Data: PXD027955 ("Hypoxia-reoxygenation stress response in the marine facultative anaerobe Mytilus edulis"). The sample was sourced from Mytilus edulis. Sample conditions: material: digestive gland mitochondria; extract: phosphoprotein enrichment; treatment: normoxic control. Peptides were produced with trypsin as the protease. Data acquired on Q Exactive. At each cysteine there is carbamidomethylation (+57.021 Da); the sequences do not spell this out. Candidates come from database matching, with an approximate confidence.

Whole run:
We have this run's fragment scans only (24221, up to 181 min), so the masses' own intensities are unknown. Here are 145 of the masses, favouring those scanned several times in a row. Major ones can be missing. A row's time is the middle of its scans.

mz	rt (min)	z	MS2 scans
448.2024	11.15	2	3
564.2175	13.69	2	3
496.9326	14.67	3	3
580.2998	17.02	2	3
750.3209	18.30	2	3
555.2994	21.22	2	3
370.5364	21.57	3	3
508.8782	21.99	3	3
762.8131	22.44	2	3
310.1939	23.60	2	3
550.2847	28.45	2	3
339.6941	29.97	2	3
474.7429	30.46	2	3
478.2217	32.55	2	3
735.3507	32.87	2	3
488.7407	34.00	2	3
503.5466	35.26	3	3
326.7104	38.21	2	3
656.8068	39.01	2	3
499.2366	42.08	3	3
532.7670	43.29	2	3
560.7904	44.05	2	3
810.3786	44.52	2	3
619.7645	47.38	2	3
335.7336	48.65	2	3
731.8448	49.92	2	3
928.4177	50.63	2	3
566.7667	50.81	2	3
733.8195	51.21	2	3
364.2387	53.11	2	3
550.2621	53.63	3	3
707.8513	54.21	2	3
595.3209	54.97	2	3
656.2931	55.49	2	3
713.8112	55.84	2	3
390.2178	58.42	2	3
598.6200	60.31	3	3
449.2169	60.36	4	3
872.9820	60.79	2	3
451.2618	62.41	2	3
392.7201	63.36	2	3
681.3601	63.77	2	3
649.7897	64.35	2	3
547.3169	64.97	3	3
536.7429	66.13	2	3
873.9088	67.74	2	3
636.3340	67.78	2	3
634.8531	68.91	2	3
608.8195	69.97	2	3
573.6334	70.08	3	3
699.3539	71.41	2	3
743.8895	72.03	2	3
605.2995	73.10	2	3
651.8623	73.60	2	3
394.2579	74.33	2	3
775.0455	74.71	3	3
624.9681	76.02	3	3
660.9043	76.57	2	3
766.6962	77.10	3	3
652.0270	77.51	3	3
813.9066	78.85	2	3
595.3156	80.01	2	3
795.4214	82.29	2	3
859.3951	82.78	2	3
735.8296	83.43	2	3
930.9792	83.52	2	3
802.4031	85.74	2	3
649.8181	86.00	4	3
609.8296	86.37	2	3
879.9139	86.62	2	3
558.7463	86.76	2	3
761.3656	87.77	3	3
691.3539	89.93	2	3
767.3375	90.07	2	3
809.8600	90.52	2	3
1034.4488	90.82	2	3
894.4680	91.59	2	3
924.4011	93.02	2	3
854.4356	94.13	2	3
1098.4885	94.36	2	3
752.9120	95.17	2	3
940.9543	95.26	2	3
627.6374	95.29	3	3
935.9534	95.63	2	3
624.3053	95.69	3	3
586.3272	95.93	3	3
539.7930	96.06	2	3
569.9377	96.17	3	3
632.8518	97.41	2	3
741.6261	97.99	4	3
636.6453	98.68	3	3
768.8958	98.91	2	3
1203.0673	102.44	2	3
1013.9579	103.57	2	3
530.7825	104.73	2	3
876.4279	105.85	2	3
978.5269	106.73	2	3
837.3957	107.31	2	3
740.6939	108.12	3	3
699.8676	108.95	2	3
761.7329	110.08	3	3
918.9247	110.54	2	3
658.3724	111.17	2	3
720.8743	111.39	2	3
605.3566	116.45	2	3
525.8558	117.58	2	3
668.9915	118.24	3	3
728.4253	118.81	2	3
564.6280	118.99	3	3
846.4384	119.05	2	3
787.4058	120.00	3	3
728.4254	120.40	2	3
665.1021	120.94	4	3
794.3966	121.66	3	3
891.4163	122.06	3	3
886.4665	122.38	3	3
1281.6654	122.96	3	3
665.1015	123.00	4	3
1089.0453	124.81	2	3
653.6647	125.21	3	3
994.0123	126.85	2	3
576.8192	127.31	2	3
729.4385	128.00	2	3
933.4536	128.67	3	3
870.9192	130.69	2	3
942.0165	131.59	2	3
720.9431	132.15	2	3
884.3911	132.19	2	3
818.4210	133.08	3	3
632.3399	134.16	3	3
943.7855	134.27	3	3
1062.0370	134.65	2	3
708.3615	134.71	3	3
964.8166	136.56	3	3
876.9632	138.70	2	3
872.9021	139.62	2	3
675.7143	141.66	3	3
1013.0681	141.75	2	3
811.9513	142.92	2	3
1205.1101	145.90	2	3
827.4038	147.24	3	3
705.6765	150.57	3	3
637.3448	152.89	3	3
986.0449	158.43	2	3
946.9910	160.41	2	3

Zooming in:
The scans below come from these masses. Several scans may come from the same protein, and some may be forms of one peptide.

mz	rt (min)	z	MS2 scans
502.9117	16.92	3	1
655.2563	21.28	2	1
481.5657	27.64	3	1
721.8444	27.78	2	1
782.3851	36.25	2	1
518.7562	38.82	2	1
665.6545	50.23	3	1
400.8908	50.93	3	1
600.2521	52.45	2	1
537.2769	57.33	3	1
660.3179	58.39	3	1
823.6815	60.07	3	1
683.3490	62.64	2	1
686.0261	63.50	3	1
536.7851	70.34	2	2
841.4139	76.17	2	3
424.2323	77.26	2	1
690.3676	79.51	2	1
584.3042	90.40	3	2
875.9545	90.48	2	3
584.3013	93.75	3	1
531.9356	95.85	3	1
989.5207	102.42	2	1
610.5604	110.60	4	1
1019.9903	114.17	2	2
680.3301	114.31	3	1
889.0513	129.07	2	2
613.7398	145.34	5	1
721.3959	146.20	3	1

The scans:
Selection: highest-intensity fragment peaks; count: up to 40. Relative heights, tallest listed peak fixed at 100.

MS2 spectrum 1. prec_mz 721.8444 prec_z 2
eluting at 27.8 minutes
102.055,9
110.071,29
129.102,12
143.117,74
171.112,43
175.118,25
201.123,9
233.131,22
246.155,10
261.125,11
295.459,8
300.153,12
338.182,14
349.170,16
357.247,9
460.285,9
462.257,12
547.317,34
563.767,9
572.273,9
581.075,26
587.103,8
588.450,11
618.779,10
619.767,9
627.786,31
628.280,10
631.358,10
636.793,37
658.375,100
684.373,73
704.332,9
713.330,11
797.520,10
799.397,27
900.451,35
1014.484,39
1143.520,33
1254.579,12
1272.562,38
Potential peptides:
1. AVEENTDHSLTAR [99%]
Source protein: TTC7 (MEDL_64937, A0A8S3VAK3)
Peak labels:
102.055,9 "imm. E"
110.071,29 "imm. H"
129.102,12 "unassigned"
143.117,74 "a2"
171.112,43 "b2"
175.118,25 "y1"
201.123,9 "internal SL"
233.131,22 "unassigned"
246.155,10 "y2"
261.125,11 "unassigned"
295.459,8 "unassigned"
300.153,12 "b3"
338.182,14 "internal HSL"
349.170,16 "unassigned"
357.247,9 "unassigned"
460.285,9 "y4"
462.257,12 "unassigned"
547.317,34 "y5"
563.767,9 "y10-NH3(2+)"
572.273,9 "y10(2+)"
581.075,26 "unassigned"
587.103,8 "unassigned"
588.450,11 "unassigned"
618.779,10 "unassigned"
619.767,9 "unassigned"
627.786,31 "y11-H2O(2+)"
628.280,10 "y11-NH3(2+)"
631.358,10 "unassigned"
636.793,37 "y11(2+)"
658.375,100 "unassigned"
684.373,73 "y6"
704.332,9 "unassigned"
713.330,11 "precursor-NH3(2+)"
797.520,10 "unassigned"
799.397,27 "y7"
900.451,35 "y8"
1014.484,39 "y9"
1143.520,33 "y10"
1254.579,12 "y11-H2O"
1272.562,38 "y11"

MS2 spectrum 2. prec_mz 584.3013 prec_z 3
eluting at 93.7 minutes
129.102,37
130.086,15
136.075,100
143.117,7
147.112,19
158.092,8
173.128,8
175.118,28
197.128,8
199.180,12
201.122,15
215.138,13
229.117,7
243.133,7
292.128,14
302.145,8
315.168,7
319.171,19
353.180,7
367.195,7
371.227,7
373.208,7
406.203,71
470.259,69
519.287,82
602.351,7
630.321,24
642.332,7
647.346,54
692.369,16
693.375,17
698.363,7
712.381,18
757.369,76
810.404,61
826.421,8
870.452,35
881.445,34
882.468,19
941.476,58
Potential peptides:
1. KLEAAEDIAYQLSGSR [99%]
Source protein: Prohibitin (MEDL_50108, A0A8S3U687)
Peak labels:
129.102,37 "unassigned"
130.086,15 "unassigned"
136.075,100 "imm. Y"
143.117,7 "unassigned"
147.112,19 "unassigned"
158.092,8 "y1-NH3"
173.128,8 "internal LS-CO"
175.118,28 "y1"
197.128,8 "unassigned"
199.180,12 "unassigned"
201.122,15 "internal LS"
215.138,13 "internal LE-CO"
229.117,7 "internal DI"
243.133,7 "internal LE"
292.128,14 "internal YQ"
302.145,8 "y3-NH3"
315.168,7 "y6-H2O(2+)"
319.171,19 "y3"
353.180,7 "unassigned"
367.195,7 "unassigned"
371.227,7 "b3"
373.208,7 "unassigned"
406.203,71 "y4"
470.259,69 "unassigned"
519.287,82 "y5"
602.351,7 "unassigned"
630.321,24 "y6-NH3"
642.332,7 "unassigned"
647.346,54 "y6"
692.369,16 "unassigned"
693.375,17 "unassigned"
698.363,7 "unassigned"
712.381,18 "unassigned"
757.369,76 "b7"
810.404,61 "y7"
826.421,8 "unassigned"
870.452,35 "b8"
881.445,34 "y8"
882.468,19 "unassigned"
941.476,58 "unassigned"

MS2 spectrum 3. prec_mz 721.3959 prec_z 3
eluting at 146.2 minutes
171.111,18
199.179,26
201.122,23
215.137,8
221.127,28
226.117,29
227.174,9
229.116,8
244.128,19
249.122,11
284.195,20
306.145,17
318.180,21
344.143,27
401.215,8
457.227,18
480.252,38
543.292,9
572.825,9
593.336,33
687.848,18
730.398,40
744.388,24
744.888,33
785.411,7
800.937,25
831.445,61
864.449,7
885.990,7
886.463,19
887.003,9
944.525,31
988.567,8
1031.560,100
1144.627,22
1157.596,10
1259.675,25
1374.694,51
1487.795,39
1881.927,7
Potential peptides:
1. AATFGLILDDISLTHLTFGR with an M+1 precursor [99%]
Source protein: Prohibitin (MEDL_50108, A0A8S3U687)
Peak labels:
171.111,18 "internal GL"
199.179,26 "internal LI-CO"
201.122,23 "internal IS"
215.137,8 "internal LT"
221.127,28 "internal TF-CO"
226.117,29 "b3-H2O"
227.174,9 "internal LI"
229.116,8 "internal LD"
244.128,19 "b3"
249.122,11 "internal TF"
284.195,20 "internal GLI"
306.145,17 "internal TFG"
318.180,21 "internal FGL"
344.143,27 "internal LDD"
401.215,8 "unassigned"
457.227,18 "internal ILDD"
480.252,38 "y4"
543.292,9 "b6-H2O"
572.825,9 "y10(2+)"
593.336,33 "y5"
687.848,18 "y12(2+)"
730.398,40 "y6"
744.388,24 "y13(2+)"
744.888,33 "y13(2+) isotope"
785.411,7 "unassigned"
800.937,25 "y14(2+)"
831.445,61 "y7"
864.449,7 "unassigned"
885.990,7 "y16(2+)"
886.463,19 "unassigned"
887.003,9 "unassigned"
944.525,31 "y8"
988.567,8 "unassigned"
1031.560,100 "y9"
1144.627,22 "y10"
1157.596,10 "unassigned"
1259.675,25 "y11"
1374.694,51 "y12"
1487.795,39 "y13"
1881.927,7 "unassigned"

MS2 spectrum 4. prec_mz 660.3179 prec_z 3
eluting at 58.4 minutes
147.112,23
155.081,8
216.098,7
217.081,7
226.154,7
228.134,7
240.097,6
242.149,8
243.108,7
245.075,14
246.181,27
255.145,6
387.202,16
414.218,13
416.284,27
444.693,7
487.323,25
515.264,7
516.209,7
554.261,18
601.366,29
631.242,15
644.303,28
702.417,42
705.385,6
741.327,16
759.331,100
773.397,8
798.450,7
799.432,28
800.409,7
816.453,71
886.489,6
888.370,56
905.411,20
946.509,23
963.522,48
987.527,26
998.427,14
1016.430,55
Potential peptides:
1. KPGMTEDEQFNTNAGIVK [90%]
Source protein: Malate dehydrogenase, mitochondrial (MEDL_62807, A0A8S3V8Q7)
Peak labels:
147.112,23 "y1"
155.081,8 "internal PG"
216.098,7 "internal NT"
217.081,7 "internal ED-CO"
226.154,7 "b2"
228.134,7 "unassigned"
240.097,6 "unassigned"
242.149,8 "internal AGI"
243.108,7 "internal NAG"
245.075,14 "internal ED"
246.181,27 "y2"
255.145,6 "unassigned"
387.202,16 "unassigned"
414.218,13 "b4"
416.284,27 "y4"
444.693,7 "b8(2+)"
487.323,25 "y5"
515.264,7 "b5"
516.209,7 "internal PGMTE"
554.261,18 "unassigned"
601.366,29 "y6"
631.242,15 "internal PGMTED"
644.303,28 "b6"
702.417,42 "y7"
705.385,6 "unassigned"
741.327,16 "b7-H2O"
759.331,100 "b7"
773.397,8 "unassigned"
798.450,7 "y8-H2O"
799.432,28 "y8-NH3"
800.409,7 "unassigned"
816.453,71 "y8"
886.489,6 "unassigned"
888.370,56 "b8"
905.411,20 "unassigned"
946.509,23 "y9-NH3"
963.522,48 "y9"
987.527,26 "unassigned"
998.427,14 "b9-H2O"
1016.430,55 "b9"

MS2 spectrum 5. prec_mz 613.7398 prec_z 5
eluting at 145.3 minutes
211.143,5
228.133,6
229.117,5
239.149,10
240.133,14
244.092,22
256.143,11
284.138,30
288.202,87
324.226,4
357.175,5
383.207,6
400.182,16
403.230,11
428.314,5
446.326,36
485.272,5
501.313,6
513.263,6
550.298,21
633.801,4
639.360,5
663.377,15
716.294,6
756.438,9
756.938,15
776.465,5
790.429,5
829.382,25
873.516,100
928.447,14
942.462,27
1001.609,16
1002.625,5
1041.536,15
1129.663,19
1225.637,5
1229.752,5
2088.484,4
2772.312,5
Potential peptides:
1. GVQDIVSGEGTHFLIPWVQKPIIFDIR [90%]
Source protein: Prohibitin (MEDL_50108, A0A8S3U687)
Peak labels:
211.143,5 "internal IP"
228.133,6 "internal VQ"
229.117,5 "internal DI"
239.149,10 "unassigned"
240.133,14 "unassigned"
244.092,22 "internal QD"
256.143,11 "internal PW-CO"
284.138,30 "internal PW"
288.202,87 "y2"
324.226,4 "internal LIP"
357.175,5 "internal QDI"
383.207,6 "internal PWV"
400.182,16 "b4"
403.230,11 "y3"
428.314,5 "unassigned"
446.326,36 "unassigned"
485.272,5 "a5"
501.313,6 "y8(2+)"
513.263,6 "b5"
550.298,21 "y4"
633.801,4 "unassigned"
639.360,5 "internal PWVQK"
663.377,15 "y5"
716.294,6 "unassigned"
756.438,9 "y12(2+)"
756.938,15 "y12(2+) isotope"
776.465,5 "y6"
790.429,5 "unassigned"
829.382,25 "unassigned"
873.516,100 "y7"
928.447,14 "unassigned"
942.462,27 "b10"
1001.609,16 "y8"
1002.625,5 "unassigned"
1041.536,15 "unassigned"
1129.663,19 "y9"
1225.637,5 "unassigned"
1229.752,5 "unassigned"
2088.484,4 "unassigned"
2772.312,5 "unassigned"

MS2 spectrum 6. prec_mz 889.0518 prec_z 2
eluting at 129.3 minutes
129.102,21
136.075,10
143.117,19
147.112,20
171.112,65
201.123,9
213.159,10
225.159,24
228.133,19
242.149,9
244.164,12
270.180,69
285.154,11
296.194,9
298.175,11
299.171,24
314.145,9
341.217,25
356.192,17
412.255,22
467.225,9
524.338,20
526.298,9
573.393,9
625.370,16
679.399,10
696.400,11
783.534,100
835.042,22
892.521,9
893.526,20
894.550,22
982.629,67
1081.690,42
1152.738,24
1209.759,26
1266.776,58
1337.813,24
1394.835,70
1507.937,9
Potential peptides:
1. VAVLGAGGAVAQPLSLLLK [99%]
Source protein: Malate dehydrogenase, mitochondrial (MEDL_62807, A0A8S3V8Q7)
Peak labels:
129.102,21 "y1-H2O"
136.075,10 "unassigned"
143.117,19 "a2"
147.112,20 "y1"
171.112,65 "b2"
201.123,9 "internal LS"
213.159,10 "internal VL"
225.159,24 "unassigned"
228.133,19 "internal GAV"
242.149,9 "internal LGA"
244.164,12 "unassigned"
270.180,69 "b3"
285.154,11 "internal GGAV"
296.194,9 "unassigned"
298.175,11 "internal PLS"
299.171,24 "internal VAQ"
314.145,9 "unassigned"
341.217,25 "internal AVLG"
356.192,17 "unassigned"
412.255,22 "unassigned"
467.225,9 "unassigned"
524.338,20 "unassigned"
526.298,9 "unassigned"
573.393,9 "y5"
625.370,16 "b8"
679.399,10 "unassigned"
696.400,11 "b9"
783.534,100 "y7"
835.042,22 "unassigned"
892.521,9 "unassigned"
893.526,20 "unassigned"
894.550,22 "y8-NH3"
982.629,67 "y9"
1081.690,42 "y10"
1152.738,24 "y11"
1209.759,26 "y12"
1266.776,58 "y13"
1337.813,24 "y14"
1394.835,70 "y15"
1507.937,9 "y16"

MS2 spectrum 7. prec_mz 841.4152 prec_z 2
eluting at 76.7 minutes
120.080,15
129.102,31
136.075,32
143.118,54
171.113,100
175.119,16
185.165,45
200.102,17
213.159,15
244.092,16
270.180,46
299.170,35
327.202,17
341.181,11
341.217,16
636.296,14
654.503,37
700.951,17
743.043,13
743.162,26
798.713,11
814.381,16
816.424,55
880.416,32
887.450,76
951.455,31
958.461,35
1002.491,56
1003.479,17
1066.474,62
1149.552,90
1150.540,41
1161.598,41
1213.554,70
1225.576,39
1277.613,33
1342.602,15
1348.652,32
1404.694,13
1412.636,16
Potential peptides:
1. AVVAQFDASEM[+15.9949]ITQR [99%]
Source protein: Prohibitin (MEDL_50108, A0A8S3U687)
Peak labels:
120.080,15 "imm. F"
129.102,31 "unassigned"
136.075,32 "unassigned"
143.118,54 "a2"
171.113,100 "b2"
175.119,16 "y1"
185.165,45 "unassigned"
200.102,17 "unassigned"
213.159,15 "unassigned"
244.092,16 "unassigned"
270.180,46 "b3"
299.170,35 "internal VAQ"
327.202,17 "unassigned"
341.181,11 "unassigned"
341.217,16 "b4"
636.296,14 "unassigned"
654.503,37 "unassigned"
700.951,17 "unassigned"
743.043,13 "unassigned"
743.162,26 "unassigned"
798.713,11 "unassigned"
814.381,16 "unassigned"
816.424,55 "y7-CH4SO"
880.416,32 "y7"
887.450,76 "y8-CH4SO"
951.455,31 "y8"
958.461,35 "unassigned"
1002.491,56 "unassigned"
1003.479,17 "unassigned"
1066.474,62 "y9"
1149.552,90 "y10-CH4SO"
1150.540,41 "unassigned"
1161.598,41 "unassigned"
1213.554,70 "y10"
1225.576,39 "unassigned"
1277.613,33 "y11-CH4SO"
1342.602,15 "unassigned"
1348.652,32 "y12-CH4SO"
1404.694,13 "unassigned"
1412.636,16 "y12"

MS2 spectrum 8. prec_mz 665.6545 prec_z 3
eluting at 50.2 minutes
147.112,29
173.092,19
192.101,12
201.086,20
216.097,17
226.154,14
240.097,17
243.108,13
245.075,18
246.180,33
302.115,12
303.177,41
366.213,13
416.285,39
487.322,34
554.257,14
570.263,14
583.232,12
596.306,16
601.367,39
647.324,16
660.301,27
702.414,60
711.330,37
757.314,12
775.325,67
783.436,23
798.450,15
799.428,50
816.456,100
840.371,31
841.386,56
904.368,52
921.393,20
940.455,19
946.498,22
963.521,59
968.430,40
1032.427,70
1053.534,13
Against scan 4, this peptide measures about 16.01 Da heavier. The peaks in common include that scan's y1, y2, y4, y5, y6, y7, y8 and y9. Moved by the same mass: scan 4's b6 to 660.30, b7 to 775.33, b8 to 904.37, b9 to 1032.43.
Potential peptides:
1. KPGM[+15.9949]TEDEQFNTNAGIVK [99%]
Source protein: Malate dehydrogenase, mitochondrial (MEDL_62807, A0A8S3V8Q7)
Peak labels:
147.112,29 "y1"
173.092,19 "unassigned"
192.101,12 "unassigned"
201.086,20 "unassigned"
216.097,17 "internal NT"
226.154,14 "b2"
240.097,17 "unassigned"
243.108,13 "internal NAG"
245.075,18 "internal ED"
246.180,33 "y2"
302.115,12 "internal PGM[+15.9949]"
303.177,41 "unassigned"
366.213,13 "b4-CH4SO"
416.285,39 "y4"
487.322,34 "y5"
554.257,14 "unassigned"
570.263,14 "unassigned"
583.232,12 "unassigned"
596.306,16 "b6-CH4SO"
601.367,39 "y6"
647.324,16 "unassigned"
660.301,27 "b6"
702.414,60 "y7"
711.330,37 "b7-CH4SO"
757.314,12 "b7-H2O"
775.325,67 "b7"
783.436,23 "unassigned"
798.450,15 "y8-H2O"
799.428,50 "y8-NH3"
816.456,100 "y8"
840.371,31 "b8-CH4SO"
841.386,56 "unassigned"
904.368,52 "b8"
921.393,20 "unassigned"
940.455,19 "unassigned"
946.498,22 "y9-NH3"
963.521,59 "y9"
968.430,40 "b9-CH4SO"
1032.427,70 "b9"
1053.534,13 "unassigned"

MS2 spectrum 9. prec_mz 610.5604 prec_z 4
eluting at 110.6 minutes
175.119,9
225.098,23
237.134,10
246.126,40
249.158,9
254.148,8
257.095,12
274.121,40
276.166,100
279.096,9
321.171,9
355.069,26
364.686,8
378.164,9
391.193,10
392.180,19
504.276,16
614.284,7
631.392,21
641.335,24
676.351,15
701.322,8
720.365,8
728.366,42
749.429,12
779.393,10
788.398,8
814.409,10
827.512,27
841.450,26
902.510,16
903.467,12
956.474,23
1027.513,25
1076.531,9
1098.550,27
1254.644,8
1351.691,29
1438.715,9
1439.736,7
Potential peptides:
1. LCLYDVVHSPGVAADLSHIDTR with an M+1 precursor [99%]
Source protein: Malate dehydrogenase, mitochondrial (MEDL_62807, A0A8S3V8Q7)
Peak labels:
175.119,9 "y1"
225.098,23 "internal HS"
237.134,10 "internal VH"
246.126,40 "a2"
249.158,9 "unassigned"
254.148,8 "internal PGV"
257.095,12 "unassigned"
274.121,40 "b2"
276.166,100 "y2"
279.096,9 "internal YD"
321.171,9 "y5(2+)"
355.069,26 "unassigned"
364.686,8 "y6(2+)"
378.164,9 "internal YDV"
391.193,10 "y3"
392.180,19 "internal LYD"
504.276,16 "y4"
614.284,7 "unassigned"
631.392,21 "unassigned"
641.335,24 "y5"
676.351,15 "y13(2+)"
701.322,8 "unassigned"
720.365,8 "unassigned"
728.366,42 "y6"
749.429,12 "unassigned"
779.393,10 "y15-H2O(2+)"
788.398,8 "y15(2+)"
814.409,10 "unassigned"
827.512,27 "unassigned"
841.450,26 "y7"
902.510,16 "unassigned"
903.467,12 "unassigned"
956.474,23 "y8"
1027.513,25 "y9"
1076.531,9 "unassigned"
1098.550,27 "y10"
1254.644,8 "y12"
1351.691,29 "y13"
1438.715,9 "y14"
1439.736,7 "unassigned"

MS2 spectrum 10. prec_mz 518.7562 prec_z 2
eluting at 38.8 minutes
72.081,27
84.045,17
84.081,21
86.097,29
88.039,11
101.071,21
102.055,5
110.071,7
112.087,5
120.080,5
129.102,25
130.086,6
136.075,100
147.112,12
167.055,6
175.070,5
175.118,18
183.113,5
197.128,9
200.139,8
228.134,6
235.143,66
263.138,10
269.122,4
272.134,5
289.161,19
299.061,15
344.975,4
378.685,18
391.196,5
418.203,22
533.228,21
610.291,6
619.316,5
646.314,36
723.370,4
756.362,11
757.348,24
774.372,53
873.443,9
Potential peptides:
1. YVQLDENR [99%]
Source protein: E3.1.3.5 (MEDL_55732, A0A8S3UCL2)
Peak labels:
72.081,27 "imm. V"
84.045,17 "imm. E-H2O"
84.081,21 "unassigned"
86.097,29 "imm. L/I"
88.039,11 "imm. D"
101.071,21 "imm. Q"
102.055,5 "imm. E"
110.071,7 "unassigned"
112.087,5 "imm. R-NH3"
120.080,5 "unassigned"
129.102,25 "unassigned"
130.086,6 "unassigned"
136.075,100 "imm. Y"
147.112,12 "unassigned"
167.055,6 "unassigned"
175.070,5 "unassigned"
175.118,18 "y1"
183.113,5 "unassigned"
197.128,9 "unassigned"
200.139,8 "internal VQ-CO"
228.134,6 "internal VQ"
235.143,66 "a2"
263.138,10 "b2"
269.122,4 "unassigned"
272.134,5 "y2-NH3"
289.161,19 "y2"
299.061,15 "unassigned"
344.975,4 "unassigned"
378.685,18 "y6-H2O(2+)"
391.196,5 "b3"
418.203,22 "y3"
533.228,21 "y4"
610.291,6 "unassigned"
619.316,5 "unassigned"
646.314,36 "y5"
723.370,4 "unassigned"
756.362,11 "y6-H2O"
757.348,24 "y6-NH3"
774.372,53 "y6"
873.443,9 "y7"

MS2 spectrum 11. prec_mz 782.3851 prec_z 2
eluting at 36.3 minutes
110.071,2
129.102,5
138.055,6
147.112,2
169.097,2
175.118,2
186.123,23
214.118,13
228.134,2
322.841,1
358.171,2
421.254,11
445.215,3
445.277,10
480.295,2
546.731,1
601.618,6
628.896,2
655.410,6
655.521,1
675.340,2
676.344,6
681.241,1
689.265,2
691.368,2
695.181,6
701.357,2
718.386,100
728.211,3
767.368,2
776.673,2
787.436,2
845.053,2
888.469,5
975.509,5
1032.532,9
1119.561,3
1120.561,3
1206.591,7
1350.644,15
Potential peptides:
1. NVGSSSGSTENVGQLK [99%]
Source protein: GPR89 (MEDL_41809, A0A8S3TD72)
Peak labels:
110.071,2 "unassigned"
129.102,5 "y1-H2O"
138.055,6 "unassigned"
147.112,2 "y1"
169.097,2 "unassigned"
175.118,2 "unassigned"
186.123,23 "a2"
214.118,13 "b2"
228.134,2 "unassigned"
322.841,1 "unassigned"
358.171,2 "b4"
421.254,11 "unassigned"
445.215,3 "unassigned"
445.277,10 "y4"
480.295,2 "unassigned"
546.731,1 "unassigned"
601.618,6 "unassigned"
628.896,2 "unassigned"
655.410,6 "unassigned"
655.521,1 "unassigned"
675.340,2 "unassigned"
676.344,6 "unassigned"
681.241,1 "unassigned"
689.265,2 "unassigned"
691.368,2 "unassigned"
695.181,6 "unassigned"
701.357,2 "unassigned"
718.386,100 "unassigned"
728.211,3 "unassigned"
767.368,2 "unassigned"
776.673,2 "unassigned"
787.436,2 "y7"
845.053,2 "unassigned"
888.469,5 "y8"
975.509,5 "y9"
1032.532,9 "y10"
1119.561,3 "y11"
1120.561,3 "y11 isotope"
1206.591,7 "y12"
1350.644,15 "y14"

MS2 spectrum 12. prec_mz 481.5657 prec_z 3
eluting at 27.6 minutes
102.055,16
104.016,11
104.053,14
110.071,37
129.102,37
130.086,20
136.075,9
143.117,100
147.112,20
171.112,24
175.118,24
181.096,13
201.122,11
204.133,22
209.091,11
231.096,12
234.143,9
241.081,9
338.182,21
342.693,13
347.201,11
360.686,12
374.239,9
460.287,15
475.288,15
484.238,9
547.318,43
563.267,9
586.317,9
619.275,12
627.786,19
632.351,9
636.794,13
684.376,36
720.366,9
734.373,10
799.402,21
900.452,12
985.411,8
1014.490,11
The same neutral mass as scan 1, at another charge and at about the same time. Shared peaks include that scan's y1, y4, y5, y6, y7, y8, y9 and y11(2+).
Potential peptides:
1. AVEENTDHSLTAR [99%]
Source protein: TTC7 (MEDL_64937, A0A8S3VAK3)
Peak labels:
102.055,16 "imm. E"
104.016,11 "unassigned"
104.053,14 "unassigned"
110.071,37 "imm. H"
129.102,37 "unassigned"
130.086,20 "unassigned"
136.075,9 "unassigned"
143.117,100 "a2"
147.112,20 "unassigned"
171.112,24 "b2"
175.118,24 "y1"
181.096,13 "unassigned"
201.122,11 "internal SL"
204.133,22 "unassigned"
209.091,11 "unassigned"
231.096,12 "unassigned"
234.143,9 "unassigned"
241.081,9 "unassigned"
338.182,21 "internal HSL"
342.693,13 "y6(2+)"
347.201,11 "y3"
360.686,12 "unassigned"
374.239,9 "unassigned"
460.287,15 "y4"
475.288,15 "unassigned"
484.238,9 "unassigned"
547.318,43 "y5"
563.267,9 "y10-H2O(2+)"
586.317,9 "unassigned"
619.275,12 "unassigned"
627.786,19 "y11-H2O(2+)"
632.351,9 "unassigned"
636.794,13 "y11(2+)"
684.376,36 "y6"
720.366,9 "unassigned"
734.373,10 "unassigned"
799.402,21 "y7"
900.452,12 "y8"
985.411,8 "unassigned"
1014.490,11 "y9"

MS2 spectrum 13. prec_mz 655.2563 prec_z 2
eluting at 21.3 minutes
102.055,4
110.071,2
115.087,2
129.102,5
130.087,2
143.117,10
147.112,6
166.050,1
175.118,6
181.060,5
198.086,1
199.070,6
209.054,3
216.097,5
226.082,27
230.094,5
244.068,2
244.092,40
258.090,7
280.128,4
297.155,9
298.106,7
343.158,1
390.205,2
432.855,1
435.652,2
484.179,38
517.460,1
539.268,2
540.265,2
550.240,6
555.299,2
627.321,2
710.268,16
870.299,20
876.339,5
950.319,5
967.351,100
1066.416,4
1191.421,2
Potential peptides:
1. ENVPCCCSQR [99%]
Source protein: SLC17A5 (MEDL_4935, A0A8S3Q5I1)
Peak labels:
102.055,4 "a1"
110.071,2 "unassigned"
115.087,2 "unassigned"
129.102,5 "unassigned"
130.087,2 "unassigned"
143.117,10 "unassigned"
147.112,6 "unassigned"
166.050,1 "unassigned"
175.118,6 "y1"
181.060,5 "unassigned"
198.086,1 "unassigned"
199.070,6 "unassigned"
209.054,3 "unassigned"
216.097,5 "a2"
226.082,27 "b2-H2O"
230.094,5 "internal PC-CO"
244.068,2 "unassigned"
244.092,40 "b2"
258.090,7 "internal PC"
280.128,4 "unassigned"
297.155,9 "unassigned"
298.106,7 "unassigned"
343.158,1 "b3"
390.205,2 "y3"
432.855,1 "unassigned"
435.652,2 "y6(2+)"
484.179,38 "y7(2+)"
517.460,1 "unassigned"
539.268,2 "unassigned"
540.265,2 "unassigned"
550.240,6 "y4"
555.299,2 "unassigned"
627.321,2 "unassigned"
710.268,16 "y5"
870.299,20 "y6"
876.339,5 "unassigned"
950.319,5 "y7-NH3"
967.351,100 "y7"
1066.416,4 "y8"
1191.421,2 "unassigned"

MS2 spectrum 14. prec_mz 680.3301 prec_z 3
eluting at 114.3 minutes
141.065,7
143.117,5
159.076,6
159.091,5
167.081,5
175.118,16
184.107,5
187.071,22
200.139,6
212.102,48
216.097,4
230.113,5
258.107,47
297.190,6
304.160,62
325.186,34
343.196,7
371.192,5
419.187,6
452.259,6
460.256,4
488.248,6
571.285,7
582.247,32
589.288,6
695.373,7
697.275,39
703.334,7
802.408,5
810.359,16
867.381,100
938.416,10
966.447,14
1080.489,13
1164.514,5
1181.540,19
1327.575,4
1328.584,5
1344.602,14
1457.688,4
Potential peptides:
1. ADALPNIYTNVGLDYDER [99%]
Source protein: Prohibitin (MEDL_50108, A0A8S3U687)
Peak labels:
141.065,7 "unassigned"
143.117,5 "unassigned"
159.076,6 "a2"
159.091,5 "unassigned"
167.081,5 "unassigned"
175.118,16 "y1"
184.107,5 "internal PN-CO"
187.071,22 "b2"
200.139,6 "unassigned"
212.102,48 "internal PN"
216.097,4 "internal TN"
230.113,5 "a3"
258.107,47 "b3"
297.190,6 "unassigned"
304.160,62 "y2"
325.186,34 "internal LPN"
343.196,7 "a4"
371.192,5 "b4"
419.187,6 "y3"
452.259,6 "unassigned"
460.256,4 "unassigned"
488.248,6 "internal PNIY"
571.285,7 "unassigned"
582.247,32 "y4"
589.288,6 "unassigned"
695.373,7 "b7"
697.275,39 "y5"
703.334,7 "internal PNIYTN"
802.408,5 "unassigned"
810.359,16 "y6"
867.381,100 "y7"
938.416,10 "unassigned"
966.447,14 "y8"
1080.489,13 "y9"
1164.514,5 "y10-NH3"
1181.540,19 "y10"
1327.575,4 "y11-NH3"
1328.584,5 "y11-NH3 isotope"
1344.602,14 "y11"
1457.688,4 "y12"

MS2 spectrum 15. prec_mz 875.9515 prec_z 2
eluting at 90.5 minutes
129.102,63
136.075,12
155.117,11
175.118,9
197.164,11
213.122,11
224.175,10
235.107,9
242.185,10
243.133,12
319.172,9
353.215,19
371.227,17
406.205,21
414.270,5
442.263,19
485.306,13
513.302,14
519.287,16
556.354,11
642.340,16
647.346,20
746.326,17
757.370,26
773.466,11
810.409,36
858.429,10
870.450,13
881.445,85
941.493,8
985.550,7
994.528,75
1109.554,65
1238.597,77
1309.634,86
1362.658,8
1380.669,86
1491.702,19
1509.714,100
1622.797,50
The same neutral mass as scan 2, at another charge, but 3 min earlier. Shared peaks include that scan's b8, y1, y3, y4, y5, y6, y7 and y8.
Potential peptides:
1. KLEAAEDIAYQLSGSR [99%]
Source protein: Prohibitin (MEDL_50108, A0A8S3U687)
Peak labels:
129.102,63 "unassigned"
136.075,12 "imm. Y"
155.117,11 "unassigned"
175.118,9 "y1"
197.164,11 "unassigned"
213.122,11 "unassigned"
224.175,10 "b2-H2O"
235.107,9 "internal AY"
242.185,10 "b2"
243.133,12 "internal LE"
319.172,9 "y3"
353.215,19 "b3-H2O"
371.227,17 "b3"
406.205,21 "y4"
414.270,5 "a4"
442.263,19 "b4"
485.306,13 "a5"
513.302,14 "b5"
519.287,16 "y5"
556.354,11 "unassigned"
642.340,16 "b6"
647.346,20 "y6"
746.326,17 "unassigned"
757.370,26 "b7"
773.466,11 "unassigned"
810.409,36 "y7"
858.429,10 "unassigned"
870.450,13 "b8"
881.445,85 "y8"
941.493,8 "b9"
985.550,7 "unassigned"
994.528,75 "y9"
1109.554,65 "y10"
1238.597,77 "y11"
1309.634,86 "y12"
1362.658,8 "y13-H2O"
1380.669,86 "y13"
1491.702,19 "y14-H2O"
1509.714,100 "y14"
1622.797,50 "y15"

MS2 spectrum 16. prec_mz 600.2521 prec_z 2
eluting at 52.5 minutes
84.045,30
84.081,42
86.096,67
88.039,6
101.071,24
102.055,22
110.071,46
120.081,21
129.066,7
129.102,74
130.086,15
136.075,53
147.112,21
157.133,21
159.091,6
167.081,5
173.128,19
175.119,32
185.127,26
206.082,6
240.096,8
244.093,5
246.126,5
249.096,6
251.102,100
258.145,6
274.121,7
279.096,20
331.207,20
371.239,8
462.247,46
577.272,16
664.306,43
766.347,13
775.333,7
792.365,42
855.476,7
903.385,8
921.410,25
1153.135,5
Potential peptides:
1. DYEQSDMGVR [99%]
Source protein: E3.1.3.5 (MEDL_55732, A0A8S3UCL2)
Peak labels:
84.045,30 "imm. E-H2O"
84.081,42 "unassigned"
86.096,67 "unassigned"
88.039,6 "a1"
101.071,24 "imm. Q"
102.055,22 "imm. E"
110.071,46 "unassigned"
120.081,21 "unassigned"
129.066,7 "unassigned"
129.102,74 "unassigned"
130.086,15 "unassigned"
136.075,53 "imm. Y"
147.112,21 "unassigned"
157.133,21 "unassigned"
159.091,6 "unassigned"
167.081,5 "unassigned"
173.128,19 "unassigned"
175.119,32 "y1"
185.127,26 "unassigned"
206.082,6 "unassigned"
240.096,8 "unassigned"
244.093,5 "unassigned"
246.126,5 "unassigned"
249.096,6 "unassigned"
251.102,100 "a2"
258.145,6 "unassigned"
274.121,7 "unassigned"
279.096,20 "b2"
331.207,20 "y3"
371.239,8 "unassigned"
462.247,46 "y4"
577.272,16 "y5"
664.306,43 "y6"
766.347,13 "unassigned"
775.333,7 "y7-NH3"
792.365,42 "y7"
855.476,7 "unassigned"
903.385,8 "unassigned"
921.410,25 "y8"
1153.135,5 "unassigned"

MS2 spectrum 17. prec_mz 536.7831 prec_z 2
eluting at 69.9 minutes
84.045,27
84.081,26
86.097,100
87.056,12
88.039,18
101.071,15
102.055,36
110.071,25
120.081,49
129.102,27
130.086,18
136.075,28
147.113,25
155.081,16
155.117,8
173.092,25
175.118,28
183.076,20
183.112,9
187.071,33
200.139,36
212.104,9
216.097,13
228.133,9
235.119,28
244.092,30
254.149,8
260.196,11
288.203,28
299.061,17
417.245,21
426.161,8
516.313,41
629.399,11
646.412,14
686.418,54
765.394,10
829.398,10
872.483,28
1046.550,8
Potential peptides:
1. EAGEGLVELR [99%]
Source protein: Prohibitin (MEDL_50108, A0A8S3U687)
Peak labels:
84.045,27 "imm. E-H2O"
84.081,26 "unassigned"
86.097,100 "imm. L/I"
87.056,12 "unassigned"
88.039,18 "unassigned"
101.071,15 "unassigned"
102.055,36 "a1"
110.071,25 "unassigned"
120.081,49 "unassigned"
129.102,27 "unassigned"
130.086,18 "unassigned"
136.075,28 "unassigned"
147.113,25 "unassigned"
155.081,16 "unassigned"
155.117,8 "unassigned"
173.092,25 "a2"
175.118,28 "y1"
183.076,20 "b2-H2O"
183.112,9 "unassigned"
187.071,33 "internal GE"
200.139,36 "unassigned"
212.104,9 "unassigned"
216.097,13 "unassigned"
228.133,9 "unassigned"
235.119,28 "unassigned"
244.092,30 "internal GEG"
254.149,8 "unassigned"
260.196,11 "unassigned"
288.203,28 "y2"
299.061,17 "unassigned"
417.245,21 "y3"
426.161,8 "b5-H2O"
516.313,41 "y4"
629.399,11 "y5"
646.412,14 "unassigned"
686.418,54 "y6"
765.394,10 "unassigned"
829.398,10 "unassigned"
872.483,28 "y8"
1046.550,8 "unassigned"

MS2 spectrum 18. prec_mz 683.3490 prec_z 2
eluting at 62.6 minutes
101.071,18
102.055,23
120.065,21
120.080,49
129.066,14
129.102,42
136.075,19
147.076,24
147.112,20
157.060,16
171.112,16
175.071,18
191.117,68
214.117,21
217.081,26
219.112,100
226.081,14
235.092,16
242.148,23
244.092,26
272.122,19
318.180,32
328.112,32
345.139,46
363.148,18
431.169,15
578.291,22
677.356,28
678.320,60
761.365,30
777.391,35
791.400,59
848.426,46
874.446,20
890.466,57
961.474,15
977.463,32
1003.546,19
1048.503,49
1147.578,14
Potential peptides:
1. AFVAEAVGCNVTK [90%]
Source protein: Malate dehydrogenase, mitochondrial (MEDL_62807, A0A8S3V8Q7)
Peak labels:
101.071,18 "unassigned"
102.055,23 "imm. E"
120.065,21 "unassigned"
120.080,49 "imm. F"
129.066,14 "unassigned"
129.102,42 "y1-H2O"
136.075,19 "unassigned"
147.076,24 "unassigned"
147.112,20 "y1"
157.060,16 "unassigned"
171.112,16 "internal VA"
175.071,18 "unassigned"
191.117,68 "a2"
214.117,21 "internal NV"
217.081,26 "unassigned"
219.112,100 "b2"
226.081,14 "unassigned"
235.092,16 "unassigned"
242.148,23 "unassigned"
244.092,26 "unassigned"
272.122,19 "internal AEA"
318.180,32 "b3"
328.112,32 "unassigned"
345.139,46 "unassigned"
363.148,18 "unassigned"
431.169,15 "internal VGCN"
578.291,22 "unassigned"
677.356,28 "unassigned"
678.320,60 "y6"
761.365,30 "unassigned"
777.391,35 "y7"
791.400,59 "unassigned"
848.426,46 "y8"
874.446,20 "unassigned"
890.466,57 "unassigned"
961.474,15 "unassigned"
977.463,32 "y9"
1003.546,19 "unassigned"
1048.503,49 "y10"
1147.578,14 "y11"

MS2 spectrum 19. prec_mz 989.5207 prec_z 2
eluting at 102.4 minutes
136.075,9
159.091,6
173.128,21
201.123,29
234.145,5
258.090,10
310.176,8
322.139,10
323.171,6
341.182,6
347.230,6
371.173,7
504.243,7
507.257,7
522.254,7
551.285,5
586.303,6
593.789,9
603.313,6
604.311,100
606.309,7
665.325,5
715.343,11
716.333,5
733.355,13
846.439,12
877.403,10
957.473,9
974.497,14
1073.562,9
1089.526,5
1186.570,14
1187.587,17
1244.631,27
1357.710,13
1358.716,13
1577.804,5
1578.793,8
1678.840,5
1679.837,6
Potential peptides:
1. TVVTGYLGNVQLEPCLSK [99%]
Source protein: Malate dehydrogenase, mitochondrial (MEDL_62807, A0A8S3V8Q7)
Peak labels:
136.075,9 "imm. Y"
159.091,6 "unassigned"
173.128,21 "a2"
201.123,29 "b2"
234.145,5 "y2"
258.090,10 "internal PC"
310.176,8 "unassigned"
322.139,10 "internal TGY"
323.171,6 "unassigned"
341.182,6 "unassigned"
347.230,6 "y3"
371.173,7 "internal PCL"
504.243,7 "unassigned"
507.257,7 "y4"
522.254,7 "unassigned"
551.285,5 "unassigned"
586.303,6 "y5-H2O"
593.789,9 "unassigned"
603.313,6 "b6-H2O"
604.311,100 "y5"
606.309,7 "unassigned"
665.325,5 "unassigned"
715.343,11 "y6-H2O"
716.333,5 "y6-NH3"
733.355,13 "y6"
846.439,12 "y7"
877.403,10 "unassigned"
957.473,9 "y8-NH3"
974.497,14 "y8"
1073.562,9 "y9"
1089.526,5 "unassigned"
1186.570,14 "unassigned"
1187.587,17 "unassigned"
1244.631,27 "y11"
1357.710,13 "y12"
1358.716,13 "y12 isotope"
1577.804,5 "y14"
1578.793,8 "unassigned"
1678.840,5 "y15"
1679.837,6 "y15 isotope"

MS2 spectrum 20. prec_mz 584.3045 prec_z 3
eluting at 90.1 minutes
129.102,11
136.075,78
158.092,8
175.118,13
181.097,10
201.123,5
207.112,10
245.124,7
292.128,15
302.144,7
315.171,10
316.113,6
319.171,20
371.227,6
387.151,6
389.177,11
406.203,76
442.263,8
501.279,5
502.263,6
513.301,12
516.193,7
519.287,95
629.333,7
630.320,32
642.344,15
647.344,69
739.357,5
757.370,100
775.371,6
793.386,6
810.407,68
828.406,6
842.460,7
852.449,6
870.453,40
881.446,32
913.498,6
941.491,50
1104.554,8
Same neutral mass as scan 15, at another charge and at about the same time. Shared peaks include scan 15's b9, y1, y3, y4, y5, y6, y7 and y8.
Potential peptides:
1. KLEAAEDIAYQLSGSR [99%]
Source protein: Prohibitin (MEDL_50108, A0A8S3U687)
Peak labels:
129.102,11 "unassigned"
136.075,78 "imm. Y"
158.092,8 "y1-NH3"
175.118,13 "y1"
181.097,10 "unassigned"
201.123,5 "internal LS"
207.112,10 "unassigned"
245.124,7 "y2-NH3"
292.128,15 "internal YQ"
302.144,7 "y3-NH3"
315.171,10 "y6-H2O(2+)"
316.113,6 "internal AED"
319.171,20 "y3"
371.227,6 "b3"
387.151,6 "internal AAED"
389.177,11 "y4-NH3"
406.203,76 "y4"
442.263,8 "b4"
501.279,5 "y5-H2O"
502.263,6 "y5-NH3"
513.301,12 "b5"
516.193,7 "unassigned"
519.287,95 "y5"
629.333,7 "y6-H2O"
630.320,32 "y6-NH3"
642.344,15 "b6"
647.344,69 "y6"
739.357,5 "b7-H2O"
757.370,100 "b7"
775.371,6 "unassigned"
793.386,6 "y7-NH3"
810.407,68 "y7"
828.406,6 "unassigned"
842.460,7 "a8"
852.449,6 "b8-H2O"
870.453,40 "b8"
881.446,32 "y8"
913.498,6 "a9"
941.491,50 "b9"
1104.554,8 "b10"

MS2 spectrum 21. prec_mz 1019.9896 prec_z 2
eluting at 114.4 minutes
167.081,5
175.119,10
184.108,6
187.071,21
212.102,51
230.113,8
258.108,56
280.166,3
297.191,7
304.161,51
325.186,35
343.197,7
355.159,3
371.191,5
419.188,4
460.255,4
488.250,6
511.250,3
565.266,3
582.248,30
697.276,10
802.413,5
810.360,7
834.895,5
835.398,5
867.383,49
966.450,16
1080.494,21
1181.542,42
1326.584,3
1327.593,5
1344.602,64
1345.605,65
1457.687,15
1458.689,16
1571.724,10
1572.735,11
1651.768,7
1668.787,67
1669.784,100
Same neutral mass as scan 14, in a different charge state and at about the same time. Shared peaks include that scan's y5, y6, y7, y8, y9, y10, y11 and y12.
Potential peptides:
1. ADALPNIYTNVGLDYDER [99%]
Source protein: Prohibitin (MEDL_50108, A0A8S3U687)
Peak labels:
167.081,5 "unassigned"
175.119,10 "y1"
184.108,6 "internal PN-CO"
187.071,21 "b2"
212.102,51 "internal PN"
230.113,8 "a3"
258.108,56 "b3"
280.166,3 "unassigned"
297.191,7 "unassigned"
304.161,51 "y2"
325.186,35 "internal LPN"
343.197,7 "a4"
355.159,3 "unassigned"
371.191,5 "b4"
419.188,4 "y3"
460.255,4 "unassigned"
488.250,6 "internal PNIY"
511.250,3 "unassigned"
565.266,3 "b6-NH3"
582.248,30 "y4"
697.276,10 "y5"
802.413,5 "unassigned"
810.360,7 "y6"
834.895,5 "y14(2+)"
835.398,5 "y14(2+) isotope"
867.383,49 "y7"
966.450,16 "y8"
1080.494,21 "y9"
1181.542,42 "y10"
1326.584,3 "y11-H2O"
1327.593,5 "y11-H2O isotope"
1344.602,64 "y11"
1345.605,65 "y11 isotope"
1457.687,15 "y12"
1458.689,16 "y12 isotope"
1571.724,10 "y13"
1572.735,11 "y13 isotope"
1651.768,7 "y14-NH3"
1668.787,67 "y14"
1669.784,100 "y14 isotope"

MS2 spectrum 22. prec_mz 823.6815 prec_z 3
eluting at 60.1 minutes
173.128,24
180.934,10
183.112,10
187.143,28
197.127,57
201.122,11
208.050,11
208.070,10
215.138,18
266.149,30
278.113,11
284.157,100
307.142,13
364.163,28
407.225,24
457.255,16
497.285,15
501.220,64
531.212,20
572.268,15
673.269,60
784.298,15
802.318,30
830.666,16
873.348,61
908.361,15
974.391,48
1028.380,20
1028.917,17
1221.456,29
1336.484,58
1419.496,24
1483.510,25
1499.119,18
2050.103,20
Potential peptides:
1. LTSLSEQNLM[+15.9949]DCSTAEGDHGCK [99%]
Source protein: CTSL (MEDL_27974, A0A8S3S534)
Peak labels:
173.128,24 "internal SL-CO"
180.934,10 "unassigned"
183.112,10 "internal SL-H2O"
187.143,28 "a2"
197.127,57 "b2-H2O"
201.122,11 "internal SL"
208.050,11 "unassigned"
208.070,10 "unassigned"
215.138,18 "b2"
266.149,30 "unassigned"
278.113,11 "unassigned"
284.157,100 "b3-H2O"
307.142,13 "y2"
364.163,28 "y3"
407.225,24 "unassigned"
457.255,16 "unassigned"
497.285,15 "unassigned"
501.220,64 "y4"
531.212,20 "y10(2+)"
572.268,15 "unassigned"
673.269,60 "y6"
784.298,15 "y7-H2O"
802.318,30 "y7"
830.666,16 "unassigned"
873.348,61 "y8"
908.361,15 "unassigned"
974.391,48 "y9"
1028.380,20 "unassigned"
1028.917,17 "unassigned"
1221.456,29 "y11"
1336.484,58 "y12"
1419.496,24 "unassigned"
1483.510,25 "y13"
1499.119,18 "unassigned"
2050.103,20 "unassigned"

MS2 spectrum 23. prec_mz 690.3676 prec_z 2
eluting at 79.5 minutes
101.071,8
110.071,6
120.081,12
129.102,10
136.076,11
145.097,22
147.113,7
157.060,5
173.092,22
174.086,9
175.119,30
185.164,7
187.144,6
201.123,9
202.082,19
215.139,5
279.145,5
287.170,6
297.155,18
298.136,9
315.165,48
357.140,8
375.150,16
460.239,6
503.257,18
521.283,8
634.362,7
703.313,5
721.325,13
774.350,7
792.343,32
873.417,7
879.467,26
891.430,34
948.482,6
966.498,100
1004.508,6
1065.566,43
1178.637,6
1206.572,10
Potential peptides:
1. NSLVSSGTLFQAR [99%]
Source protein: SFXN2 (MEDL_33785, A0A8S3SHW7)
Peak labels:
101.071,8 "imm. Q"
110.071,6 "unassigned"
120.081,12 "imm. F"
129.102,10 "unassigned"
136.076,11 "unassigned"
145.097,22 "unassigned"
147.113,7 "unassigned"
157.060,5 "unassigned"
173.092,22 "unassigned"
174.086,9 "a2"
175.119,30 "y1"
185.164,7 "unassigned"
187.144,6 "internal TL-CO"
201.123,9 "internal SL"
202.082,19 "b2"
215.139,5 "internal TL"
279.145,5 "unassigned"
287.170,6 "a3"
297.155,18 "b3-H2O"
298.136,9 "b3-NH3"
315.165,48 "b3"
357.140,8 "unassigned"
375.150,16 "unassigned"
460.239,6 "unassigned"
503.257,18 "unassigned"
521.283,8 "y4"
634.362,7 "y5"
703.313,5 "unassigned"
721.325,13 "unassigned"
774.350,7 "unassigned"
792.343,32 "unassigned"
873.417,7 "unassigned"
879.467,26 "y8"
891.430,34 "unassigned"
948.482,6 "y9-H2O"
966.498,100 "y9"
1004.508,6 "unassigned"
1065.566,43 "y10"
1178.637,6 "unassigned"
1206.572,10 "unassigned"

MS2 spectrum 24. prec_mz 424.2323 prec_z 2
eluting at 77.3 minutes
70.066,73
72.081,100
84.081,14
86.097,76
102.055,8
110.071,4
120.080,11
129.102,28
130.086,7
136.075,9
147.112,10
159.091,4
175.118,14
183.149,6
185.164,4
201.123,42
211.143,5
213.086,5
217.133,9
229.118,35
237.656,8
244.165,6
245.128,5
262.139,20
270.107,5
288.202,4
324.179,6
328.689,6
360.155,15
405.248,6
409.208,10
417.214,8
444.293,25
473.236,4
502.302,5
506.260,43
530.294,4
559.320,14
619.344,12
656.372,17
Potential peptides:
1. VELPFDK [99%]
Source protein: HNRNPABD (MEDL_62503, A0A8S3V7K9)
Peak labels:
70.066,73 "imm. P"
72.081,100 "imm. V"
84.081,14 "imm. K-NH3"
86.097,76 "imm. L/I"
102.055,8 "imm. E"
110.071,4 "unassigned"
120.080,11 "imm. F"
129.102,28 "y1-H2O"
130.086,7 "y1-NH3"
136.075,9 "unassigned"
147.112,10 "y1"
159.091,4 "unassigned"
175.118,14 "unassigned"
183.149,6 "internal LP-CO"
185.164,4 "unassigned"
201.123,42 "a2"
211.143,5 "internal LP"
213.086,5 "unassigned"
217.133,9 "internal PF-CO"
229.118,35 "b2"
237.656,8 "unassigned"
244.165,6 "unassigned"
245.128,5 "internal PF"
262.139,20 "y2"
270.107,5 "unassigned"
288.202,4 "unassigned"
324.179,6 "unassigned"
328.689,6 "unassigned"
360.155,15 "internal PFD"
405.248,6 "unassigned"
409.208,10 "y3"
417.214,8 "unassigned"
444.293,25 "unassigned"
473.236,4 "internal LPFD"
502.302,5 "unassigned"
506.260,43 "y4"
530.294,4 "unassigned"
559.320,14 "unassigned"
619.344,12 "y5"
656.372,17 "unassigned"

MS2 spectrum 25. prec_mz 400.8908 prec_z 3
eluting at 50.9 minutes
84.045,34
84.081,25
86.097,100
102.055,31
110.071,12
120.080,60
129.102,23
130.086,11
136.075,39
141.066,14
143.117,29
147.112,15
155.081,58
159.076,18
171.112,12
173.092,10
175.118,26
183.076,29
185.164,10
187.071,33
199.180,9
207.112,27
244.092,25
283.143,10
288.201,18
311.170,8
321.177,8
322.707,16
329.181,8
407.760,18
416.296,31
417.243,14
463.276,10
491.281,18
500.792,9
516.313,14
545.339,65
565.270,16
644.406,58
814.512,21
Against scan 17, this peptide measures about 128.10 Da heavier. Shifted by that mass: that scan's y2 to 416.30 (y3 here), y3 to 545.34 (y4 here), y4 to 644.41 (y5 here), y6 to 814.51 (y7 here).
Potential peptides:
1. EAGEGLVELRK [99%]
Source protein: Prohibitin (MEDL_50108, A0A8S3U687)
Peak labels:
84.045,34 "imm. E-H2O"
84.081,25 "imm. K-NH3"
86.097,100 "imm. L/I"
102.055,31 "a1"
110.071,12 "unassigned"
120.080,60 "unassigned"
129.102,23 "y1-H2O"
130.086,11 "y1-NH3"
136.075,39 "unassigned"
141.066,14 "unassigned"
143.117,29 "internal GL-CO"
147.112,15 "y1"
155.081,58 "unassigned"
159.076,18 "internal GE-CO"
171.112,12 "internal GL"
173.092,10 "a2"
175.118,26 "unassigned"
183.076,29 "b2-H2O"
185.164,10 "unassigned"
187.071,33 "internal GE"
199.180,9 "unassigned"
207.112,27 "unassigned"
244.092,25 "internal GEG"
283.143,10 "unassigned"
288.201,18 "unassigned"
311.170,8 "unassigned"
321.177,8 "unassigned"
322.707,16 "y5(2+)"
329.181,8 "unassigned"
407.760,18 "y7(2+)"
416.296,31 "y3"
417.243,14 "unassigned"
463.276,10 "y8-H2O(2+)"
491.281,18 "unassigned"
500.792,9 "y9(2+)"
516.313,14 "unassigned"
545.339,65 "y4"
565.270,16 "unassigned"
644.406,58 "y5"
814.512,21 "y7"

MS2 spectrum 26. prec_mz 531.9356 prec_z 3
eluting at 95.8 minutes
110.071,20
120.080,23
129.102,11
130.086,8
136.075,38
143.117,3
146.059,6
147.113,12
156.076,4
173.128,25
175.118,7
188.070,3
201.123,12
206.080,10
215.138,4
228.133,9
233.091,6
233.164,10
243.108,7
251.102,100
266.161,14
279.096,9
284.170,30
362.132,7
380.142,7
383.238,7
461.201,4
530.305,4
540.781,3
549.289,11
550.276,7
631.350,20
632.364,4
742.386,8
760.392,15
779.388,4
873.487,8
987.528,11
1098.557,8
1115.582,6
Potential peptides:
1. DYTVQNLETFVHK [99%]
Source protein: E3.1.3.5 (MEDL_55732, A0A8S3UCL2)
Peak labels:
110.071,20 "imm. H"
120.080,23 "imm. F"
129.102,11 "y1-H2O"
130.086,8 "y1-NH3"
136.075,38 "imm. Y"
143.117,3 "unassigned"
146.059,6 "unassigned"
147.113,12 "y1"
156.076,4 "unassigned"
173.128,25 "internal TV-CO"
175.118,7 "unassigned"
188.070,3 "unassigned"
201.123,12 "internal TV"
206.080,10 "unassigned"
215.138,4 "unassigned"
228.133,9 "internal VQ"
233.091,6 "unassigned"
233.164,10 "unassigned"
243.108,7 "internal QN"
251.102,100 "a2"
266.161,14 "y2-H2O"
279.096,9 "b2"
284.170,30 "y2"
362.132,7 "b3-H2O"
380.142,7 "b3"
383.238,7 "y3"
461.201,4 "b4-H2O"
530.305,4 "y4"
540.781,3 "unassigned"
549.289,11 "y9-H2O(2+)"
550.276,7 "unassigned"
631.350,20 "y5"
632.364,4 "unassigned"
742.386,8 "y6-H2O"
760.392,15 "y6"
779.388,4 "unassigned"
873.487,8 "y7"
987.528,11 "y8"
1098.557,8 "y9-NH3"
1115.582,6 "y9"

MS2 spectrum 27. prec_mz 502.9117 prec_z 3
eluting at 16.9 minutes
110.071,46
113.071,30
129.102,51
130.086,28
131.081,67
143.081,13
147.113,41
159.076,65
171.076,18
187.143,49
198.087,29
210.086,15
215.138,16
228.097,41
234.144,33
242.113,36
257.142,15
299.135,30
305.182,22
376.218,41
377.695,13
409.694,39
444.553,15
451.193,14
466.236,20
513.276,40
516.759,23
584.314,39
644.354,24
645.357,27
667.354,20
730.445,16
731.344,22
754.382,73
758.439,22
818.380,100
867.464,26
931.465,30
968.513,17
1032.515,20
Potential peptides:
1. ASTGSATLSM[+15.9949]AHAASK [99%]
Source protein: Malate dehydrogenase, mitochondrial (MEDL_62807, A0A8S3V8Q7)
Peak labels:
110.071,46 "imm. H"
113.071,30 "unassigned"
129.102,51 "y1-H2O"
130.086,28 "y1-NH3"
131.081,67 "a2"
143.081,13 "internal AA"
147.113,41 "y1"
159.076,65 "b2"
171.076,18 "unassigned"
187.143,49 "internal TL-CO"
198.087,29 "unassigned"
210.086,15 "unassigned"
215.138,16 "internal TL"
228.097,41 "unassigned"
234.144,33 "y2"
242.113,36 "b3-H2O"
257.142,15 "y5(2+)"
299.135,30 "b4-H2O"
305.182,22 "y3"
376.218,41 "y4"
377.695,13 "y8-CH4SO(2+)"
409.694,39 "y8(2+)"
444.553,15 "unassigned"
451.193,14 "unassigned"
466.236,20 "y9(2+)"
513.276,40 "y5"
516.759,23 "y10(2+)"
584.314,39 "y6"
644.354,24 "unassigned"
645.357,27 "unassigned"
667.354,20 "y7-CH4SO"
730.445,16 "unassigned"
731.344,22 "y7"
754.382,73 "y8-CH4SO"
758.439,22 "unassigned"
818.380,100 "y8"
867.464,26 "y9-CH4SO"
931.465,30 "y9"
968.513,17 "y10-CH4SO"
1032.515,20 "y10"

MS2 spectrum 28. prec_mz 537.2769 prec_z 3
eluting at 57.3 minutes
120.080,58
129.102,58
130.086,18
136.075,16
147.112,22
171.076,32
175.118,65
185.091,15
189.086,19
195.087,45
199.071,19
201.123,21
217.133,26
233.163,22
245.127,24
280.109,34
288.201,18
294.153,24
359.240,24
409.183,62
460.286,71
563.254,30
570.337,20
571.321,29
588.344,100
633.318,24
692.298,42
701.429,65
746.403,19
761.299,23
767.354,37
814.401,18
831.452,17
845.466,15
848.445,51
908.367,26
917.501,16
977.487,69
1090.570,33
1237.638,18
Potential peptides:
1. TSSPFIESSEIKER [90%]
Source protein: SLC17A5 (MEDL_4935, A0A8S3Q5I1)
Peak labels:
120.080,58 "imm. F"
129.102,58 "unassigned"
130.086,18 "unassigned"
136.075,16 "unassigned"
147.112,22 "unassigned"
171.076,32 "b2-H2O"
175.118,65 "y1"
185.091,15 "unassigned"
189.086,19 "b2"
195.087,45 "unassigned"
199.071,19 "unassigned"
201.123,21 "unassigned"
217.133,26 "unassigned"
233.163,22 "unassigned"
245.127,24 "unassigned"
280.109,34 "unassigned"
288.201,18 "unassigned"
294.153,24 "unassigned"
359.240,24 "unassigned"
409.183,62 "unassigned"
460.286,71 "unassigned"
563.254,30 "unassigned"
570.337,20 "unassigned"
571.321,29 "unassigned"
588.344,100 "unassigned"
633.318,24 "b6"
692.298,42 "unassigned"
701.429,65 "unassigned"
746.403,19 "unassigned"
761.299,23 "unassigned"
767.354,37 "unassigned"
814.401,18 "unassigned"
831.452,17 "unassigned"
845.466,15 "unassigned"
848.445,51 "y7"
908.367,26 "unassigned"
917.501,16 "unassigned"
977.487,69 "y8"
1090.570,33 "y9"
1237.638,18 "y10"

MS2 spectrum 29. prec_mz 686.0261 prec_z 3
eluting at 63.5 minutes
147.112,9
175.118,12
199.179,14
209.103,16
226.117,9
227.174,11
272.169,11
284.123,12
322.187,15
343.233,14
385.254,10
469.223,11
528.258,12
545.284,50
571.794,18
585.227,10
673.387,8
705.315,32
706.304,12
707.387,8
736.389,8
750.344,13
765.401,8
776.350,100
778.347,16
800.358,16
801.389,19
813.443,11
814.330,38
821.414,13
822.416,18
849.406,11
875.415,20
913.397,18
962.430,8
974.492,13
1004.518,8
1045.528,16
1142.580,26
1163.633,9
Potential peptides:
1. LLKPQTVEGNTVACPLCR [90%]
Source protein: RP-S18 (MEDL_47532, A0A8S3U1I6)
Peak labels:
147.112,9 "unassigned"
175.118,12 "y1"
199.179,14 "a2"
209.103,16 "unassigned"
226.117,9 "unassigned"
227.174,11 "b2"
272.169,11 "unassigned"
284.123,12 "unassigned"
322.187,15 "unassigned"
343.233,14 "unassigned"
385.254,10 "unassigned"
469.223,11 "unassigned"
528.258,12 "y4-NH3"
545.284,50 "y4"
571.794,18 "unassigned"
585.227,10 "unassigned"
673.387,8 "unassigned"
705.315,32 "y5"
706.304,12 "unassigned"
707.387,8 "unassigned"
736.389,8 "unassigned"
750.344,13 "unassigned"
765.401,8 "unassigned"
776.350,100 "y6"
778.347,16 "unassigned"
800.358,16 "unassigned"
801.389,19 "unassigned"
813.443,11 "unassigned"
814.330,38 "unassigned"
821.414,13 "unassigned"
822.416,18 "unassigned"
849.406,11 "unassigned"
875.415,20 "y7"
913.397,18 "unassigned"
962.430,8 "unassigned"
974.492,13 "unassigned"
1004.518,8 "unassigned"
1045.528,16 "unassigned"
1142.580,26 "unassigned"
1163.633,9 "b11-H2O"

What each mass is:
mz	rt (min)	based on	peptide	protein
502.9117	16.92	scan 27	ASTGSATLSM[+15.9949]AHAASK	Malate dehydrogenase, mitochondrial (A0A8S3V8Q7)
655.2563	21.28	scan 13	ENVPCCCSQR	SLC17A5 (A0A8S3Q5I1)
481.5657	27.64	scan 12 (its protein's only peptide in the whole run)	AVEENTDHSLTAR	TTC7 (A0A8S3VAK3) (rests on one peptide)
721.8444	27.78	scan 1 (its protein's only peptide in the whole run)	AVEENTDHSLTAR	TTC7 (A0A8S3VAK3) (rests on one peptide)
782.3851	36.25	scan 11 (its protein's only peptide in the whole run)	NVGSSSGSTENVGQLK	GPR89 (A0A8S3TD72) (rests on one peptide)
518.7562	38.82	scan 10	YVQLDENR	E3.1.3.5 (A0A8S3UCL2)
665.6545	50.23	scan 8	KPGM[+15.9949]TEDEQFNTNAGIVK	Malate dehydrogenase, mitochondrial (A0A8S3V8Q7)
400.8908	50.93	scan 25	EAGEGLVELRK	Prohibitin (A0A8S3U687)
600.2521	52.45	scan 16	DYEQSDMGVR	E3.1.3.5 (A0A8S3UCL2)
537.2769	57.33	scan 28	TSSPFIESSEIKER	SLC17A5 (A0A8S3Q5I1)
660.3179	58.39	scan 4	KPGMTEDEQFNTNAGIVK	Malate dehydrogenase, mitochondrial (A0A8S3V8Q7)
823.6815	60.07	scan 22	LTSLSEQNLM[+15.9949]DCSTAEGDHGCK	CTSL (A0A8S3S534)
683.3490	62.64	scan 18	AFVAEAVGCNVTK	Malate dehydrogenase, mitochondrial (A0A8S3V8Q7)
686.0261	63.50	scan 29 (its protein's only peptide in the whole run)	LLKPQTVEGNTVACPLCR	RP-S18 (A0A8S3U1I6) (rests on one peptide)
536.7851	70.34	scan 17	EAGEGLVELR	Prohibitin (A0A8S3U687)
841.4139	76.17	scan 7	AVVAQFDASEM[+15.9949]ITQR	Prohibitin (A0A8S3U687)
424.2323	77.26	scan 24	VELPFDK	HNRNPABD (A0A8S3V7K9)
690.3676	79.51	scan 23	NSLVSSGTLFQAR	SFXN2 (A0A8S3SHW7)
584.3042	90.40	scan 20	KLEAAEDIAYQLSGSR	Prohibitin (A0A8S3U687)
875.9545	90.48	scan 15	KLEAAEDIAYQLSGSR	Prohibitin (A0A8S3U687)
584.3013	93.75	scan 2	KLEAAEDIAYQLSGSR	Prohibitin (A0A8S3U687)
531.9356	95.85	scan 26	DYTVQNLETFVHK	E3.1.3.5 (A0A8S3UCL2)
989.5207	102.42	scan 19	TVVTGYLGNVQLEPCLSK	Malate dehydrogenase, mitochondrial (A0A8S3V8Q7)
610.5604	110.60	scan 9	LCLYDVVHSPGVAADLSHIDTR with an M+1 precursor	Malate dehydrogenase, mitochondrial (A0A8S3V8Q7)
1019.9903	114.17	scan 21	ADALPNIYTNVGLDYDER	Prohibitin (A0A8S3U687)
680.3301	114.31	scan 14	ADALPNIYTNVGLDYDER	Prohibitin (A0A8S3U687)
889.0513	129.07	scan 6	VAVLGAGGAVAQPLSLLLK	Malate dehydrogenase, mitochondrial (A0A8S3V8Q7)
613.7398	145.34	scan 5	GVQDIVSGEGTHFLIPWVQKPIIFDIR	Prohibitin (A0A8S3U687)
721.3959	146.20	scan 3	AATFGLILDDISLTHLTFGR with an M+1 precursor	Prohibitin (A0A8S3U687)

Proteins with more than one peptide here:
- Scans 2, 3, 5, 7, 14, 15, 17, 20, 21 and 25: 7 peptides of Prohibitin (MEDL_50108, A0A8S3U687). These scans cover residues 42-68, 98-115, 127-141, 156-175 and 213-238 of its 255 residues.
- Scans 4, 6, 8, 9, 18, 19 and 27: 6 peptides of Malate dehydrogenase, mitochondrial (MEDL_62807, A0A8S3V8Q7). These scans cover residues 32-50, 58-97, 110-127, 184-196 and 246-261 of its 341 residues.
- Scans 10, 16 and 26: 3 peptides of E3.1.3.5 (MEDL_55732, A0A8S3UCL2). These scans cover residues 148-155, 183-192 and 222-234 of its 561 residues.
- Scans 13 and 28: 2 peptides of SLC17A5 (MEDL_4935, A0A8S3Q5I1). These scans cover residues 7-30 of its 275 residues.